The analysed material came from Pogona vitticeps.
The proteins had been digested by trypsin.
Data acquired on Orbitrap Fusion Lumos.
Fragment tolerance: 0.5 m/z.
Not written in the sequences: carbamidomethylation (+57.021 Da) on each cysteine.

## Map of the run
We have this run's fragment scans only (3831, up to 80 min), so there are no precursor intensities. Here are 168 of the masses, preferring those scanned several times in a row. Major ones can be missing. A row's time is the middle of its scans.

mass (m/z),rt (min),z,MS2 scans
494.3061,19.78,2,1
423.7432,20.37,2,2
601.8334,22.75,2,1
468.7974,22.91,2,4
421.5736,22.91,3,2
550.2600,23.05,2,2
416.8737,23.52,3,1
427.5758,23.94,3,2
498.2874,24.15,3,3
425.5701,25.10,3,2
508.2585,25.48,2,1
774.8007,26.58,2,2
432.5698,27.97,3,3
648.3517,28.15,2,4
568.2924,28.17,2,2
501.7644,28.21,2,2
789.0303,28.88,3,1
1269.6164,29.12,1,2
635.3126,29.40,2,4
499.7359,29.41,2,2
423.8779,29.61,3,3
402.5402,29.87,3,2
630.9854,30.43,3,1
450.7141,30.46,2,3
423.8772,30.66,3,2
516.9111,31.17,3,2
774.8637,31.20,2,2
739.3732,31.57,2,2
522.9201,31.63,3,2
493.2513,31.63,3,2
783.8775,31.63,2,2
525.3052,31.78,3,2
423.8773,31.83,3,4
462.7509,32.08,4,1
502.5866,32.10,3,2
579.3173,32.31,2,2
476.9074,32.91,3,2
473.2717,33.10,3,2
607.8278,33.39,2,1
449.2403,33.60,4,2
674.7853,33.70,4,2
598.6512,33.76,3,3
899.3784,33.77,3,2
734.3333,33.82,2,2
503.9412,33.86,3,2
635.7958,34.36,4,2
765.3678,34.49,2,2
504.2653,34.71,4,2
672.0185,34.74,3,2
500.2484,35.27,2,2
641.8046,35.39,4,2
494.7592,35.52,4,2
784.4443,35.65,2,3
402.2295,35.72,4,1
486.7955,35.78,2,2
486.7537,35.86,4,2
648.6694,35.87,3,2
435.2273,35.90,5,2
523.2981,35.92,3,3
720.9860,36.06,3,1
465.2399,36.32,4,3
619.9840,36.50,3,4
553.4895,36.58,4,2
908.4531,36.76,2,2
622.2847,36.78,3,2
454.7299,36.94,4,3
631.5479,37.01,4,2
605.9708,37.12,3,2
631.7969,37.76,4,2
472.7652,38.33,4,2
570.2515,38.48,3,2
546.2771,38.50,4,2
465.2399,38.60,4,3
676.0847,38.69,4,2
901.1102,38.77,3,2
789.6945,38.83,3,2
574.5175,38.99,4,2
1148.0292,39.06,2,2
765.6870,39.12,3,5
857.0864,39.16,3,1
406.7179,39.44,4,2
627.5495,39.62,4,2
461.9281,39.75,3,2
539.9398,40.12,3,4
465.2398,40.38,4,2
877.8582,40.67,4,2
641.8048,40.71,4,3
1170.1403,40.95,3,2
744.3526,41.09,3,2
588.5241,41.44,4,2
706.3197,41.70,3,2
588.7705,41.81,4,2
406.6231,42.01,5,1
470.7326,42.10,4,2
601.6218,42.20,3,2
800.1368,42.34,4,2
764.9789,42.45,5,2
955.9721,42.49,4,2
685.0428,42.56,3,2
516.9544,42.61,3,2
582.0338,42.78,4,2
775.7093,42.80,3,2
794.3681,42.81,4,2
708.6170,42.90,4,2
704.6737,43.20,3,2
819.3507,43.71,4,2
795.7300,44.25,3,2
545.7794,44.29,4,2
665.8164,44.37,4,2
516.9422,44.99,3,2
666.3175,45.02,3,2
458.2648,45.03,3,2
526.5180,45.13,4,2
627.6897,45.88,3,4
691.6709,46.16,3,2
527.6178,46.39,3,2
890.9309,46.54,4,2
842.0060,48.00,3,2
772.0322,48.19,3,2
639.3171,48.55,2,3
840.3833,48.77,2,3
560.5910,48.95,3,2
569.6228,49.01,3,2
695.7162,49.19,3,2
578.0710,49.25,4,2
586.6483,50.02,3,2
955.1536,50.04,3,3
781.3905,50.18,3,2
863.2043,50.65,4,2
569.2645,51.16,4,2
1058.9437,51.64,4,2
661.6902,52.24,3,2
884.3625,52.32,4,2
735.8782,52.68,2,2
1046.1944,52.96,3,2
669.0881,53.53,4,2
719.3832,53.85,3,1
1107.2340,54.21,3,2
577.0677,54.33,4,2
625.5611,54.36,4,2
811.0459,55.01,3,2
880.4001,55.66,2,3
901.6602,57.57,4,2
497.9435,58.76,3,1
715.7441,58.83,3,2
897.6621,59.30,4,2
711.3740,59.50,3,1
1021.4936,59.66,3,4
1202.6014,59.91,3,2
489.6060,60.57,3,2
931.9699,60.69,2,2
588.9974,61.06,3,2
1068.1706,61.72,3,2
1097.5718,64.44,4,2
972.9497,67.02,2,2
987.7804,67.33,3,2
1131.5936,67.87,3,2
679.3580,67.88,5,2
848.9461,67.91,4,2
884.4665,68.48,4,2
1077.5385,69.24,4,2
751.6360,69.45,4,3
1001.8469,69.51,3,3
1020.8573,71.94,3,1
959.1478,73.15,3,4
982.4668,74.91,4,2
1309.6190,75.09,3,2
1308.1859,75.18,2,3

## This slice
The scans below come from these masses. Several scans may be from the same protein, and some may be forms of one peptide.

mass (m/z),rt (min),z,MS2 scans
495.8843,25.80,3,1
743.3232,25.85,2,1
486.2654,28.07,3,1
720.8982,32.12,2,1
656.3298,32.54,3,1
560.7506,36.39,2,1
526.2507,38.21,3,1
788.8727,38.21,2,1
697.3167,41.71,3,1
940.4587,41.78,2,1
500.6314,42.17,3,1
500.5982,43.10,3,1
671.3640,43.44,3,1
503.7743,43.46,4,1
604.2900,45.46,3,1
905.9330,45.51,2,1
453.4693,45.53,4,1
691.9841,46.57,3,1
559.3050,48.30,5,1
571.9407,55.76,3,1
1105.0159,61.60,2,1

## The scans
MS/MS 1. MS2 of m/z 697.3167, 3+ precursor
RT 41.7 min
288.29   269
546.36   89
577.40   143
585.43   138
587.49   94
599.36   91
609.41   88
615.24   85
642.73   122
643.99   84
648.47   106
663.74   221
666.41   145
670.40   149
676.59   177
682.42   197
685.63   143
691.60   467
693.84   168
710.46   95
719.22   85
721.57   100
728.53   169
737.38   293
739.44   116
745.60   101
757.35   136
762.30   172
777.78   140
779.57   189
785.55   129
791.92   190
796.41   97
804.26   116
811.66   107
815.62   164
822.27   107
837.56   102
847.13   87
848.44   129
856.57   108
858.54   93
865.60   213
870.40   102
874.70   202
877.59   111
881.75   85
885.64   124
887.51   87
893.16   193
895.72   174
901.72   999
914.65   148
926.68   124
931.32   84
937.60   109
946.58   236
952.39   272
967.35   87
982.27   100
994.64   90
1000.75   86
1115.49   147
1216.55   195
Peptide candidates:
- TPTGEM[+15.9949]KITYSQCGDVMR | 0.99
Protein: Calglandulin (MYL4, A0A6J0U2I0)
Peak identities: 691.60: p-H2O+++ | 737.38: y6 | 952.39: y8 | 946.58: y16++ | 1216.55: y10 | 893.16: b16++ | 1115.49: y9 | 577.40: y5 | 757.35: b13++

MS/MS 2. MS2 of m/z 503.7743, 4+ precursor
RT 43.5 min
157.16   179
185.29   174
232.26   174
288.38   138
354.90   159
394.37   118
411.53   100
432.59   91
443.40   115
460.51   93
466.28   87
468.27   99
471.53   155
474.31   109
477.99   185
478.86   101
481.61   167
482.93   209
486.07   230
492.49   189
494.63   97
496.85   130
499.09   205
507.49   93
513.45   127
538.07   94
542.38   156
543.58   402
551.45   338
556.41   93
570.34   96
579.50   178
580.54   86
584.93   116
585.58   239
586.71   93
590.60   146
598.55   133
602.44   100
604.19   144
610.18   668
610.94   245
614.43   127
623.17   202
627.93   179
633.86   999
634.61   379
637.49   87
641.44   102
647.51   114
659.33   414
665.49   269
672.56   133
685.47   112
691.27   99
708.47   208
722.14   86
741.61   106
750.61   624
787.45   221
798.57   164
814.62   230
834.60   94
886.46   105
Peptide candidates:
- LAAEKGIDLSQVKGTGPDGR | 0.99
Protein: Acetyltransferase component of pyruvate dehydrogenase complex (DLAT, A0ABM5EQH7)
Peak identities: 633.86: y19+++ | 610.18: y18+++ | 750.61: y15++ | 659.33: y7 | 543.58: y16+++ | 551.45: y11++ | 665.49: y13++ or b7-H2O | 814.62: y16++ | 787.45: y8 | 157.16: a2 or y1-H2O | 185.29: b2 | 232.26: y2 | 798.57: b8 | 513.45: b5 | 886.46: y9 | 602.44: y6 | 570.34: b6 | 722.14: y14++

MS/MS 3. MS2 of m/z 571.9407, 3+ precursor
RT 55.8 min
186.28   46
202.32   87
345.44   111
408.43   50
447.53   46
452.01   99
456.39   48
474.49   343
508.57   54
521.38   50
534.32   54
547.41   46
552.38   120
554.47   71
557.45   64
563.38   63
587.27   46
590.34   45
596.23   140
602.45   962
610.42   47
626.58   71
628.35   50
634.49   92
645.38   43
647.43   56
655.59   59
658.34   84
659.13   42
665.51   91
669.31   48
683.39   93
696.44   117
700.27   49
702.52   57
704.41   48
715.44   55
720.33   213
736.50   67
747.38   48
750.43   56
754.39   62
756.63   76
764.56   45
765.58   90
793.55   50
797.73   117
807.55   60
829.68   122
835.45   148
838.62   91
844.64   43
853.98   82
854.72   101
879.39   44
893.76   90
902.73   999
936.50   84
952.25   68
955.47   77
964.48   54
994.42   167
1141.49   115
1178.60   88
Peptide candidates:
- GKDQGTYEDFVEGLR | 0.99
Protein: Calglandulin (MYL4, A0A6J0U2I0)
Peak identities: 474.49: y4 or y8-NH3++ | 720.33: y6 | 994.42: b9 | 835.45: y7 | 1141.49: b10 | 345.44: y3 | 634.49: y11-H2O++ | 750.43: b7 | 964.48: y8 | 587.27: b6 | 186.28: b2 | 879.39: b8

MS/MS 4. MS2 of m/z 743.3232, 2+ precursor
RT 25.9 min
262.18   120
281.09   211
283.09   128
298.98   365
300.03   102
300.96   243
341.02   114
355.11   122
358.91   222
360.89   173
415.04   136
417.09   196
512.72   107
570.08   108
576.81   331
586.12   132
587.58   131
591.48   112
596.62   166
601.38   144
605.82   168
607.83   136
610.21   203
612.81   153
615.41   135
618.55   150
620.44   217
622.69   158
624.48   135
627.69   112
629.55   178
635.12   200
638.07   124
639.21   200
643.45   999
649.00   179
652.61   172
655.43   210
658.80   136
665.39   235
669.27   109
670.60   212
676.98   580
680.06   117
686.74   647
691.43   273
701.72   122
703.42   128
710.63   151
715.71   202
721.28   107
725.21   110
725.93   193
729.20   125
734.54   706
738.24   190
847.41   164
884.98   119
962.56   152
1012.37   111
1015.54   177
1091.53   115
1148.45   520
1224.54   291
Peptide candidates:
- ISHGEDRCGPDKD | 0.99
Protein: Protein S100-A7 (S100A7, A0A6J0V7A6)
Peak identities: 643.45: y11++ | 734.54: p-H2O++ | 686.74: y12++ | 676.98: b12++ | 1148.45: y10 | 1224.54: b11 | 691.43: y6 | 639.21: b6 | 847.41: y7 | 962.56: y8 | 262.18: y2 | 1091.53: y9 or b10-H2O | 1012.37: b9

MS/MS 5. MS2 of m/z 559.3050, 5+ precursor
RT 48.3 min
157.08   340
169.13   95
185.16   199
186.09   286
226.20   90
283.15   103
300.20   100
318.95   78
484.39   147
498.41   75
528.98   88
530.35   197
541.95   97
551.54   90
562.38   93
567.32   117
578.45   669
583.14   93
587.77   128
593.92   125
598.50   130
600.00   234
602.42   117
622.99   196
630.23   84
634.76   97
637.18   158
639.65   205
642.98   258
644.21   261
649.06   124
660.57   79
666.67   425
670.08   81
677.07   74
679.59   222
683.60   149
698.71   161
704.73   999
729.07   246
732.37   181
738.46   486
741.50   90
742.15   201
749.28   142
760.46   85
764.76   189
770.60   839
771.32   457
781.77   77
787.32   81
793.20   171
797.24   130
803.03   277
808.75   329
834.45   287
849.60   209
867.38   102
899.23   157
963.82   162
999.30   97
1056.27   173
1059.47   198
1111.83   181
Peptide candidates:
- ALGQNPTNAEVLKVLGKPKPEEM[+15.9949]NAK | 0.99
Protein: Calglandulin (MYL4, A0A6J0U2I0)
Peak identities: 704.73: y19+++ | 770.60: y21+++ | 738.46: y20+++ | 666.67: y18+++ | 157.08: a2 | 808.75: y22+++ | 834.45: y7 | 642.98: y17+++ | 729.07: y13++ | 600.00: y16+++ | 679.59: y12++ | 849.60: y15++ | 185.16: b2 | 1059.47: y9 | 530.35: y9++ | 622.99: y11++ | 1056.27: y19++ | 793.20: y14++ | 963.82: y17++ | 899.23: y16++ | 484.39: b5 | 867.38: b9 | 999.30: y18++

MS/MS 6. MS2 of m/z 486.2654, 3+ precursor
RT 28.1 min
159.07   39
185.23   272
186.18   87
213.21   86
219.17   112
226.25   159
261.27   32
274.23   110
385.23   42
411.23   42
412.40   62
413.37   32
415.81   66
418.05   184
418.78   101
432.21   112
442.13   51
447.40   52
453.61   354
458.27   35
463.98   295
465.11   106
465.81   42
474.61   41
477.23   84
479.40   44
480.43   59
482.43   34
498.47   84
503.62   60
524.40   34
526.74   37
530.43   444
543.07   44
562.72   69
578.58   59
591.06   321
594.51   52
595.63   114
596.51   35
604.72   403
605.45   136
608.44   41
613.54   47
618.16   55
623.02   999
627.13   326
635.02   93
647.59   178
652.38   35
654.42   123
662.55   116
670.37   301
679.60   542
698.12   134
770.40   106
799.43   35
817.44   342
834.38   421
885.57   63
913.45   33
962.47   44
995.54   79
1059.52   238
Against scan 5, this peptide measures about 1335.71 Da lighter. The peaks in common include scan 5's y7, y9, y9++, y11++ and y12++.
Peptide candidates:
- VLGKPKPEEM[+15.9949]NAK | 0.99
Protein: Calglandulin (MYL4, A0A6J0U2I0)
Peak identities: 623.02: y11++ | 679.60: y12++ | 530.43: y9++ | 834.38: y7 | 453.61: y12+++ | 670.37: y12-H2O++ | 185.23: a2 | 1059.52: y9 | 418.05: y7++ | 605.45: b6-H2O | 213.21: b2 | 477.23: b5-H2O | 480.43: p-H2O+++ | 594.51: y10++ | 962.47: y8 | 479.40: y4 | 608.44: y5

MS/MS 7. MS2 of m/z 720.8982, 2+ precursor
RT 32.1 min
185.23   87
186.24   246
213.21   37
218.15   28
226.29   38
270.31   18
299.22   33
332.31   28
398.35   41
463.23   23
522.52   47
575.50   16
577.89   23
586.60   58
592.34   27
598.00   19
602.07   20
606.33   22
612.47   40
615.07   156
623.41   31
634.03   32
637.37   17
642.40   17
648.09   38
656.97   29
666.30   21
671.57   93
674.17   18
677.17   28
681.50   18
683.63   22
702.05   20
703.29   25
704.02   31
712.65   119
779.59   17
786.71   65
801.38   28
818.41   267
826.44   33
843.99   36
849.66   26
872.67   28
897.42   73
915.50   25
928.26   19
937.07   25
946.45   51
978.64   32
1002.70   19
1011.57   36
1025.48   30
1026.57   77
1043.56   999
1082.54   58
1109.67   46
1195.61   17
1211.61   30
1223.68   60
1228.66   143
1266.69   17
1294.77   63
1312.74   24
Relative to scan 6, the neutral mass is about 15.99 Da lighter. Recurring here: that scan's b2. Shifted by that mass: scan 6's y4 to 463.23, y5 to 592.34, y7 to 818.41, y8 to 946.45, y9 to 1043.56.
Peptide candidates:
- VLGKPKPEEMNAK | 0.99
Protein: Calglandulin (MYL4, A0A6J0U2I0)
Peak identities: 1043.56: y9 | 818.41: y7 | 615.07: y11++ | 1228.66: y11 | 712.65: p-NH3++ | 671.57: y12++ | 185.23: a2 | 1026.57: y9-NH3 | 1294.77: b12 | 1223.68: b11 | 946.45: y8 | 1109.67: b10 | 398.35: b4 | 213.21: b2 | 978.64: b9 | 623.41: b6 | 1025.48: y9-H2O | 1211.61: y11-NH3 | 218.15: y2 | 332.31: y3 | 801.38: y7-NH3 | 592.34: y5 | 849.66: b8 | 703.29: y6-H2O | 463.23: y4 | 270.31: b3

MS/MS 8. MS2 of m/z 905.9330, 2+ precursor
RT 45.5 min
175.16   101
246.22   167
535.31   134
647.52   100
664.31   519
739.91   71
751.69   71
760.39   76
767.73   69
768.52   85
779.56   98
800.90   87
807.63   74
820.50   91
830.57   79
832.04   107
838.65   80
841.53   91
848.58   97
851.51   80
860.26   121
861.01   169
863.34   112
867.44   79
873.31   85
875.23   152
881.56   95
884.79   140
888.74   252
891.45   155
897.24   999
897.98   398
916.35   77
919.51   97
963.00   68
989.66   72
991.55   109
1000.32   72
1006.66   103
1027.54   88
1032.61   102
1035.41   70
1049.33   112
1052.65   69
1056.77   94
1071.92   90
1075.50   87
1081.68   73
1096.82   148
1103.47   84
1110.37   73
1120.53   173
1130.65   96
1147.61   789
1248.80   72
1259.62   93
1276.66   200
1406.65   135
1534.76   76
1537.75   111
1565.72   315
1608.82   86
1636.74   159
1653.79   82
Peptide candidates:
- CVKFREVLDECEAR | 0.99
Protein: Cytochrome b-c1 complex subunit 6 (UQCRH, A0ABM5G7Q4)
Peak identities: 897.24: p-H2O++ | 1147.61: b9 | 664.31: y5 | 1565.72: b12 | 1276.66: y10 or b10 | 1120.53: y9 | 246.22: y2 | 1636.74: b13 | 1406.65: y11-NH3 | 535.31: y4 or b4 | 1537.75: a12 | 991.55: y8 | 1032.61: b8 | 175.16: y1 | 919.51: b7 | 1130.65: b9-NH3 | 1259.62: b10-NH3 or y10-NH3 | 820.50: b6 | 1608.82: a13 | 1103.47: y9-NH3 | 1534.76: y12-NH3 | 1248.80: a10

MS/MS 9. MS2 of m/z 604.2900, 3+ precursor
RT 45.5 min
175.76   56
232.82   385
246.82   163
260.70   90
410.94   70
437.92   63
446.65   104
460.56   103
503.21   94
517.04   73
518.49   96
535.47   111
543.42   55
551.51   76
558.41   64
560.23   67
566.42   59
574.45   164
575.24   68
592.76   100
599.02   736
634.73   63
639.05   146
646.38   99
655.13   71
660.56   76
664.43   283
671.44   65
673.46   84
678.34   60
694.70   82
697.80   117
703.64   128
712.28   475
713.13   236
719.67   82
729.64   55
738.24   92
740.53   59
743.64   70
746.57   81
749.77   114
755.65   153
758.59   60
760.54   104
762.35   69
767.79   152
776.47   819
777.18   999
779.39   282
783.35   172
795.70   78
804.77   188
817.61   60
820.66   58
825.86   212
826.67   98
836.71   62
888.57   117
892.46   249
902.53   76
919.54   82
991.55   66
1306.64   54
The same neutral mass as scan 8, in a different charge state and at about the same time. Recurring here: scan 8's b6, b7, y5 and y8.
Peptide candidates:
- CVKFREVLDECEAR | 0.99
Protein: Cytochrome b-c1 complex subunit 6 (UQCRH, A0ABM5G7Q4)
Peak identities: 776.47: y12++ | 712.28: y11++ | 664.43: y5 | 779.39: y6 | 892.46: y7 | 825.86: y13++ | 783.35: b12++ | 574.45: b9++ | 639.05: y10++ or b10++ | 703.64: y11-H2O++ | 535.47: b4 or y4 | 446.65: y7++ | 460.56: b7++ | 646.38: y5-H2O | 673.46: b5-H2O | 919.54: b7 | 517.04: b8++ | 410.94: b6++ | 762.35: y6-NH3 | 991.55: y8 | 437.92: y7-H2O++ | 820.66: b6

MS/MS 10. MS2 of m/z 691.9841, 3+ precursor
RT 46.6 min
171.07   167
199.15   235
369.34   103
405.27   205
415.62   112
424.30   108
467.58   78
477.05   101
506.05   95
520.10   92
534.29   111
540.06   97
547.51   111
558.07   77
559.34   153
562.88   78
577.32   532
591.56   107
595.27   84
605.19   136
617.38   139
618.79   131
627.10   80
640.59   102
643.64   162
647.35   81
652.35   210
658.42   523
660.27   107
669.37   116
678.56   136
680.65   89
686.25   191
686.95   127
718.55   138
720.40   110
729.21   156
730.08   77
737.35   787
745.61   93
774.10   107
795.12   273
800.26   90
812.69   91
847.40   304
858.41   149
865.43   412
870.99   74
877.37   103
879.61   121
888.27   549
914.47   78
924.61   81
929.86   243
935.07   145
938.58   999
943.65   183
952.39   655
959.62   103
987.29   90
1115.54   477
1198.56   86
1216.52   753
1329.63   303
Against scan 1, the neutral mass is about 16.00 Da lighter. The peaks in common include scan 1's y5, y6, y8, y9 and y10. Moved by the same mass, divided by the ion's charge: scan 1's y16++ to 938.58.
Peptide candidates:
- TPTGEMKITYSQCGDVMR | 0.99
Protein: Calglandulin (MYL4, A0A6J0U2I0)
Peak identities: 938.58: y16++ | 737.35: y6 | 1216.52: y10 | 952.39: y8 | 888.27: y15++ | 577.32: y5 | 658.42: y17+++ | 1115.54: y9 | 865.43: y7 | 847.40: y7-H2O | 1329.63: y11 | 795.12: y13++ | 199.15: b2 | 405.27: y3 | 686.25: p-H2O+++ | 171.07: a2 | 559.34: y5-H2O | 858.41: b8 | 617.38: b6 | 605.19: b11++ | 669.37: b12++ | 720.40: y12-H2O++ or y6-NH3 | 959.62: b9 | 369.34: y6++ | 987.29: y17++ | 1198.56: y10-H2O | 558.07: y9++

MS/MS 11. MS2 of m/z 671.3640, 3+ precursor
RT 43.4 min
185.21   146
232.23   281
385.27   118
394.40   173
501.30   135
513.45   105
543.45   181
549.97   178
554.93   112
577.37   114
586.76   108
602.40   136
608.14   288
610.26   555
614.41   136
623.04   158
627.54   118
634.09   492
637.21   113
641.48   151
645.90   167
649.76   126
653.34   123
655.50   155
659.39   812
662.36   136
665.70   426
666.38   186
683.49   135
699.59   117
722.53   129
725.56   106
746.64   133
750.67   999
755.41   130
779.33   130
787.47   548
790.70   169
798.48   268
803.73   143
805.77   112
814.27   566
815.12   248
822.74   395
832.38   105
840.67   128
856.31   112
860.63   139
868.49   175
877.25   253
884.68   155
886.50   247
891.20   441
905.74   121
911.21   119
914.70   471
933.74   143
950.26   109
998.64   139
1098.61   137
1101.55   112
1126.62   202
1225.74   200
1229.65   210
Same neutral mass as scan 2, at another charge and at about the same time. Shared peaks include scan 2's y6, y7, y8, y9, y15++, y16++, y18+++ and y19+++.
Peptide candidates:
- LAAEKGIDLSQVKGTGPDGR | 0.99
Protein: Acetyltransferase component of pyruvate dehydrogenase complex (DLAT, A0ABM5EQH7)
Peak identities: 750.67: y15++ | 659.39: y7 | 814.27: y16++ | 610.26: y18+++ | 787.47: y8 | 634.09: y19+++ | 914.70: y18++ | 891.20: b18++ | 608.14: y12++ | 232.23: y2 | 798.48: b8 | 886.50: y9 | 1126.62: b11 | 1225.74: b12 | 868.49: y9-H2O | 394.40: y8++ | 655.50: a7 | 185.21: b2 | 998.64: b10 | 602.40: y6 | 683.49: b7 | 501.30: y5 | 385.27: b4 | 554.93: b11-H2O++ | 1101.55: y11 | 950.26: y19++ | 513.45: b5

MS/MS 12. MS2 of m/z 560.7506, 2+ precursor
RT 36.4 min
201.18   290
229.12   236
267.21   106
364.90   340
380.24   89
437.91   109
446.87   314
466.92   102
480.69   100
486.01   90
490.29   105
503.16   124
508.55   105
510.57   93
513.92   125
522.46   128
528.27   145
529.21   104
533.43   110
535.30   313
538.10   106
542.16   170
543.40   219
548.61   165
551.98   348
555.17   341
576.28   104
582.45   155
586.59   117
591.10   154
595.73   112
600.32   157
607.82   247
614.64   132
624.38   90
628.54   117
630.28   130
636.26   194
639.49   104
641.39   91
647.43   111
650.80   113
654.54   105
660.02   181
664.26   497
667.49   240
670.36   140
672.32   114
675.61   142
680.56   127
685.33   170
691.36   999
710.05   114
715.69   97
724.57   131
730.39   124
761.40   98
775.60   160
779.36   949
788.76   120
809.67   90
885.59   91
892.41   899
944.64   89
Compared with scan 9, this peptide measures about 690.36 Da lighter. Shared peaks include scan 9's y5, y6, y7 and y7++. Moved by the same mass: scan 9's b7 to 229.12 (b2 here).
Peptide candidates:
- EVLDECEAR | 0.99
Protein: Cytochrome b-c1 complex subunit 6 (UQCRH, A0ABM5G7Q4)
Peak identities: 779.36: y6 | 892.41: y7 | 664.26: y5 | 551.98: p-H2O++ | 446.87: y7++ | 535.30: y4 | 201.18: a2 | 229.12: b2

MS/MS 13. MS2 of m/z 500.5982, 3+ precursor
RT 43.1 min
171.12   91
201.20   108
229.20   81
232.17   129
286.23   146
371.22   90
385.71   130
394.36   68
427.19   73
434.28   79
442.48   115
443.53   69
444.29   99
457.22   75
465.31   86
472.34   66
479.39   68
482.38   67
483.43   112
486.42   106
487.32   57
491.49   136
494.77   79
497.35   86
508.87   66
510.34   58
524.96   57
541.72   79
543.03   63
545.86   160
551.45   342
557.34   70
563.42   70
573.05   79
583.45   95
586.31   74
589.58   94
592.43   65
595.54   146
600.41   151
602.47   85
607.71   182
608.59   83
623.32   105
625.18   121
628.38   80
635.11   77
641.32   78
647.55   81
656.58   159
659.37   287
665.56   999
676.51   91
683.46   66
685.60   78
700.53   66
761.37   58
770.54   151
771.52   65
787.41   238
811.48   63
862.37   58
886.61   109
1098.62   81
Relative to scan 2, the neutral mass is about 512.30 Da lighter. Recurring here: scan 2's y2, y6, y7, y8, y9 and y11++. Shifted by that mass: that scan's b8 to 286.23 (b3 here).
Peptide candidates:
- GIDLSQVKGTGPDGR | 0.99
Protein: Acetyltransferase component of pyruvate dehydrogenase complex (DLAT, A0ABM5EQH7)
Peak identities: 665.56: y13++ | 551.45: y11++ | 659.37: y7 | 787.41: y8 | 607.71: y12++ | 656.58: y13-H2O++ | 286.23: b3 | 491.49: b10-H2O++ | 232.17: y2 | 886.61: y9 | 486.42: b5 | 444.29: y4 | 171.12: b2 | 602.47: y6 | 641.32: y7-H2O | 635.11: b13++ | 427.19: y4-NH3 | 394.36: y8++

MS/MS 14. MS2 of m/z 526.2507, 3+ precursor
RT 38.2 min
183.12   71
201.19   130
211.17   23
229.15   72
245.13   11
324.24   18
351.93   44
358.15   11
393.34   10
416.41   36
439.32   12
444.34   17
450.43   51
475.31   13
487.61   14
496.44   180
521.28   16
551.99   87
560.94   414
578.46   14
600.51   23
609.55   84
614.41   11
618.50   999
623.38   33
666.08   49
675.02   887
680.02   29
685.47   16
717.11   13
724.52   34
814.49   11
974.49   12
Peptide candidates:
- EVLDECEARVNSR | 0.99
Protein: Cytochrome b-c1 complex subunit 6 (UQCRH, A0ABM5G7Q4)
Peak identities: 618.50: y10++ | 675.02: y11++ | 560.94: y9++ | 496.44: y8++ | 201.19: a2 | 551.99: b9++ or y9-H2O++ | 609.55: y10-H2O++ | 229.15: b2 | 450.43: y11+++ | 351.93: y6++ | 416.41: y7++ | 724.52: y12++ | 211.17: b2-H2O

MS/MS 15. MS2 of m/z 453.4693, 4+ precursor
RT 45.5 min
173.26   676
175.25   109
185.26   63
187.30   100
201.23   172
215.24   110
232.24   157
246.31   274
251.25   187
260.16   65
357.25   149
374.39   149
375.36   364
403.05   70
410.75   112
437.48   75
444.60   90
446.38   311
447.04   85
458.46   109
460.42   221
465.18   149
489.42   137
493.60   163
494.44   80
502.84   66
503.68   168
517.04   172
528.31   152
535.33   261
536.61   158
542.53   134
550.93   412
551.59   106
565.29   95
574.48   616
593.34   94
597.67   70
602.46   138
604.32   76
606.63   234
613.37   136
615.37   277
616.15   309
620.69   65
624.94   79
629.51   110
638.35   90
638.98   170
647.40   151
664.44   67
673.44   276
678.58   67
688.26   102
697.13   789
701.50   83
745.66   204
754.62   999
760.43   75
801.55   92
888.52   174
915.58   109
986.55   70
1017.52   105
The same neutral mass as scan 9, in a different charge state and at about the same time. Recurring here: that scan's b6++, b7++, b8++, b9++, y5 and y7++.
Peptide candidates:
- CVKFREVLDECEAR | 0.99
Protein: Cytochrome b-c1 complex subunit 6 (UQCRH, A0ABM5G7Q4)
Peak identities: 574.48: b9++ | 375.36: y3 | 673.44: b5-H2O | 246.31: y2 | 535.33: y4 or b4 | 460.42: b7++ | 517.04: b8++ | 638.98: y10++ or b10++ | 232.24: a2 | 647.40: y5-NH3 | 357.25: y3-H2O | 410.75: b6++ | 175.25: y1 | 447.04: y7++ | 664.44: y5 | 260.16: b2

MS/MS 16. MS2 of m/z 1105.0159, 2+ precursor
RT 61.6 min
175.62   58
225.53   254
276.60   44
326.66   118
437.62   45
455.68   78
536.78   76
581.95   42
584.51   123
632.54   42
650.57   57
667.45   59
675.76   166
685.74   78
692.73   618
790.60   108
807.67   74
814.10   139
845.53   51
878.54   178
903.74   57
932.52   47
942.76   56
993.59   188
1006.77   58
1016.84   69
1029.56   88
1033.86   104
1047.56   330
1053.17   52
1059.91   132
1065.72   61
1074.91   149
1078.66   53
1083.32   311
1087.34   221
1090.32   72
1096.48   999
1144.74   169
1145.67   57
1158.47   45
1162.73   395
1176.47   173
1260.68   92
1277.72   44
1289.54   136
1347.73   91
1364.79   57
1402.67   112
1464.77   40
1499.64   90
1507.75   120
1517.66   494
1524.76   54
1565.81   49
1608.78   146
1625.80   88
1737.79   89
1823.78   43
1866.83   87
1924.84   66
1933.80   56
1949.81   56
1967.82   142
Peptide candidates:
- SHTEETCSDELIDFLRTR | 0.99
Protein: Cytochrome b-c1 complex subunit 6 (UQCRH, A0ABM5G7Q4)
Peak identities: 1096.48: p-H2O++ | 692.73: y5 | 1517.66: b13 | 1162.73: y9 | 1047.56: b9 | 1176.47: b10 | 1144.74: y9-H2O | 1608.78: y13-NH3 | 1289.54: b11 | 584.51: b5 | 1507.75: y12-NH3 | 1402.67: b12 | 790.60: y6-NH3 | 1033.86: y8 | 1260.68: y10-NH3 | 1347.73: y11-NH3 | 1499.64: b13-H2O | 1737.79: y14-NH3 | 1029.56: b9-H2O | 1625.80: y13 | 807.67: y6 | 1016.84: y8-NH3 | 667.45: b6-H2O | 1364.79: y11 | 903.74: y7-NH3 | 1933.80: b16 | 942.76: y15++ | 1524.76: y12 | 845.53: b7 | 932.52: b8 | 1158.47: b10-H2O | 1277.72: y10 | 581.95: y9++

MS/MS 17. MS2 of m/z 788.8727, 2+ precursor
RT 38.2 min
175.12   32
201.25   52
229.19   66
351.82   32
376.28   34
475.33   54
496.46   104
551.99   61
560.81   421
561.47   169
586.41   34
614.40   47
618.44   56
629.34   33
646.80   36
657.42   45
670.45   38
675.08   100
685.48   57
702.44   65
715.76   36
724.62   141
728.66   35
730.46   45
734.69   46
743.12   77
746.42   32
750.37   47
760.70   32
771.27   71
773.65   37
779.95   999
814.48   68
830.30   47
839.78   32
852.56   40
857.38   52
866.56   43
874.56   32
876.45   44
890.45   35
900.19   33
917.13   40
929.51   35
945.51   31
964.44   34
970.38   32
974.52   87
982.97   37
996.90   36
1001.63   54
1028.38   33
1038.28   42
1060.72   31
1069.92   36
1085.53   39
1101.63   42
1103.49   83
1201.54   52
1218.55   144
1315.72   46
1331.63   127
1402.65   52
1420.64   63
The same neutral mass as scan 14, in a different charge state and at about the same time. Recurring here: that scan's b2, y6++, y8++, y9++, y10++, y11++ and y12++.
Peptide candidates:
- EVLDECEARVNSR | 0.99
Protein: Cytochrome b-c1 complex subunit 6 (UQCRH, A0ABM5G7Q4)
Peak identities: 779.95: p-H2O++ | 560.81: y9++ | 1218.55: y10-NH3 | 724.62: y12++ | 1331.63: y11-NH3 | 496.46: y8++ | 675.08: y11++ | 974.52: y8-NH3 | 1103.49: y9-NH3 | 814.48: y7-NH3 | 229.19: b2 | 702.44: y6 | 685.48: y6-NH3 | 618.44: y10++ | 475.33: y4 | 201.25: a2 | 1201.54: b10 | 857.38: b7-H2O | 1402.65: b12 | 614.40: y5-NH3 | 1315.72: b11 | 1085.53: b9-NH3 | 376.28: y3 | 586.41: b5 | 351.82: y6++ | 746.42: b6 | 175.12: y1

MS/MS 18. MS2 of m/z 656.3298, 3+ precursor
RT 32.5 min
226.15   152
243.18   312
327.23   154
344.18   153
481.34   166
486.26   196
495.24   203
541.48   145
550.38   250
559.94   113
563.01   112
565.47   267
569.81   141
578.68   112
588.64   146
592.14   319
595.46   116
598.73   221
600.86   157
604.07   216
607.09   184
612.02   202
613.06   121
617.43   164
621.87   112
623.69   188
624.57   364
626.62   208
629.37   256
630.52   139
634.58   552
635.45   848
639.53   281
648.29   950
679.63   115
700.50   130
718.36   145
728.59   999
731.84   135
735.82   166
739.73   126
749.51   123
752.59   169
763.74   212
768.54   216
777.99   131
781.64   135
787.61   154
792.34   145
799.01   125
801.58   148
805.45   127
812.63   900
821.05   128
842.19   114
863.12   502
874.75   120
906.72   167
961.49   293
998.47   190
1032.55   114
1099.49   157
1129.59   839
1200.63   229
Peptide candidates:
- NQTPAPSAAPAPSSSKYHR | 0.99
Protein: Disco-interacting protein 2 homolog B isoform X1 (DIP2B, A0ABM5FNM4)
Peak identities: 728.59: y14++ | 812.63: y16++ | 1129.59: y10 | 863.12: y17++ | 243.18: b2 | 961.49: y8 | 639.53: b14++ | 565.47: y10++ | 1200.63: y11 | 486.26: y14+++ | 481.34: y8++ | 600.86: y11++ | 327.23: b3-NH3 | 344.18: b3 | 226.15: b2-NH3 | 1032.55: y9

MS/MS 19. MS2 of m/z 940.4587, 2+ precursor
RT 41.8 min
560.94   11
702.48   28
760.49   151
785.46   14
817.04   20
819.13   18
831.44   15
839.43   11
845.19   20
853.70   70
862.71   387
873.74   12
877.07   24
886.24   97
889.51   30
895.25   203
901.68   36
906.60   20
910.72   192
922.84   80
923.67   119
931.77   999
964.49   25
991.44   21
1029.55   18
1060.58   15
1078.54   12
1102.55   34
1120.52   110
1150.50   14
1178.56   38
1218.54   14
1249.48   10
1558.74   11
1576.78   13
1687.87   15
Peptide candidates:
- FREVLDECEARVNSR | 0.99
Protein: Cytochrome b-c1 complex subunit 6 (UQCRH, A0ABM5G7Q4)
Peak identities: 931.77: p-H2O++ | 760.49: b6 | 1120.52: y9 | 853.70: b14++ | 1178.56: b9 | 1102.55: y9-H2O | 889.51: b7 | 702.48: y6 | 991.44: y8 | 1687.87: b14-H2O | 1558.74: y13-H2O

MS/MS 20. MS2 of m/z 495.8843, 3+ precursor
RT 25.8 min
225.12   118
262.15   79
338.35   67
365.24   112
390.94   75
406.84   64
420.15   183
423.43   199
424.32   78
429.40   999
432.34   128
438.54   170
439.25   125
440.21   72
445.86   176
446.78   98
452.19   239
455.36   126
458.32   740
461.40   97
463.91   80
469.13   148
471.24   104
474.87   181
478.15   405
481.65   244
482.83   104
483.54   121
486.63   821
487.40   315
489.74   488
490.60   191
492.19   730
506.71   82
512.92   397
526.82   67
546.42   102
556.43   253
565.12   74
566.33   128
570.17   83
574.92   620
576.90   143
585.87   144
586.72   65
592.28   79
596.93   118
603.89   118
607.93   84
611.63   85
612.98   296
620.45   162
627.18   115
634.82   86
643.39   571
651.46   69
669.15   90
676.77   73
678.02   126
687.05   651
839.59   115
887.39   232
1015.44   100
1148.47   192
The same neutral mass as scan 4, at another charge and at about the same time. Recurring here: that scan's b12++, y2, y10, y11++ and y12++.
Peptide candidates:
- ISHGEDRCGPDKD | 0.99
Protein: Protein S100-A7 (S100A7, A0A6J0V7A6)
Peak identities: 429.40: y11+++ | 458.32: y12+++ | 687.05: y12++ | 574.92: y10++ | 643.39: y11++ | 489.74: p-H2O+++ | 478.15: b8++ | 612.98: b11++ | 481.65: y8++ | 1148.47: y10 | 603.89: b11-H2O++ | 546.42: y9++ or b10-H2O++ | 506.71: b9++ | 262.15: y2 | 676.77: b12++

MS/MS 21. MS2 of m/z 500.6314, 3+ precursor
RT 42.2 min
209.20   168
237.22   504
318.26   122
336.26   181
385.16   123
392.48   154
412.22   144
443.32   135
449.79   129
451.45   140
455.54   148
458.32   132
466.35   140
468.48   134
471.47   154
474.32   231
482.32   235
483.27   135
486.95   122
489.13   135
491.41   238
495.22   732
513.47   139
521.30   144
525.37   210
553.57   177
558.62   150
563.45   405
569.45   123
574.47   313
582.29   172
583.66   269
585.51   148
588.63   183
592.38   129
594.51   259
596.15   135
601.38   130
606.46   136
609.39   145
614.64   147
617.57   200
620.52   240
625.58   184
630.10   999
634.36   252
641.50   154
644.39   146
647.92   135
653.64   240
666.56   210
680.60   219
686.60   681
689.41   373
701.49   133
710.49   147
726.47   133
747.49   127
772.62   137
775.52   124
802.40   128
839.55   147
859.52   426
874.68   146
Peptide candidates:
- KLAAEKGIDLSQVK | 0.99
Protein: Acetyltransferase component of pyruvate dehydrogenase complex (DLAT, A0ABM5EQH7)
Peak identities: 630.10: y12++ | 686.60: y13++ | 859.52: y8 | 689.41: y6 | 574.47: y5 | 594.51: y11++ | 641.50: b6 | 513.47: b5 | 443.32: y4-H2O | 802.40: y7

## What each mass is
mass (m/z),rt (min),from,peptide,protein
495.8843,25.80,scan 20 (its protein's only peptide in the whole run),ISHGEDRCGPDKD,S100A7 (rests on one peptide)
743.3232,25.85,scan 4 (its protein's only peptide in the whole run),ISHGEDRCGPDKD,S100A7 (rests on one peptide)
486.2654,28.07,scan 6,VLGKPKPEEM[+15.9949]NAK,MYL4
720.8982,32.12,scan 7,VLGKPKPEEMNAK,MYL4
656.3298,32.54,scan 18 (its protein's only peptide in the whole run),NQTPAPSAAPAPSSSKYHR,DIP2B (rests on one peptide)
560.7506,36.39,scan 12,EVLDECEAR,UQCRH
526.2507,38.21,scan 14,EVLDECEARVNSR,UQCRH
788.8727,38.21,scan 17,EVLDECEARVNSR,UQCRH
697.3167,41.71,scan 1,TPTGEM[+15.9949]KITYSQCGDVMR,MYL4
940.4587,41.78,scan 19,FREVLDECEARVNSR,UQCRH
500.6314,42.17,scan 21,KLAAEKGIDLSQVK,DLAT
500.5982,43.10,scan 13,GIDLSQVKGTGPDGR,DLAT
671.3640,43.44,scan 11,LAAEKGIDLSQVKGTGPDGR,DLAT
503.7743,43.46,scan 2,LAAEKGIDLSQVKGTGPDGR,DLAT
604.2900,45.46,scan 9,CVKFREVLDECEAR,UQCRH
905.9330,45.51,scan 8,CVKFREVLDECEAR,UQCRH
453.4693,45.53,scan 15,CVKFREVLDECEAR,UQCRH
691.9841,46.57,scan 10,TPTGEMKITYSQCGDVMR,MYL4
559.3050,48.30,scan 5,ALGQNPTNAEVLKVLGKPKPEEM[+15.9949]NAK,MYL4
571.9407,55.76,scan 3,GKDQGTYEDFVEGLR,MYL4
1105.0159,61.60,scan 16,SHTEETCSDELIDFLRTR,UQCRH

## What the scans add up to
- Scans 1, 3, 5, 6, 7 and 10: 4 peptides of Calglandulin (MYL4, A0A6J0U2I0). These scans cover residues 62-105 and 122-136 of its 193 residues.
- Scans 2, 11, 13 and 21: 3 peptides of Acetyltransferase component of pyruvate dehydrogenase complex (DLAT, A0ABM5EQH7). These scans cover residues 360-380 of its 648 residues.
- Scans 8, 9, 12, 14, 15, 16, 17 and 19: 5 peptides of Cytochrome b-c1 complex subunit 6 (UQCRH, A0ABM5G7Q4). These scans cover residues 40-75 of its 88 residues.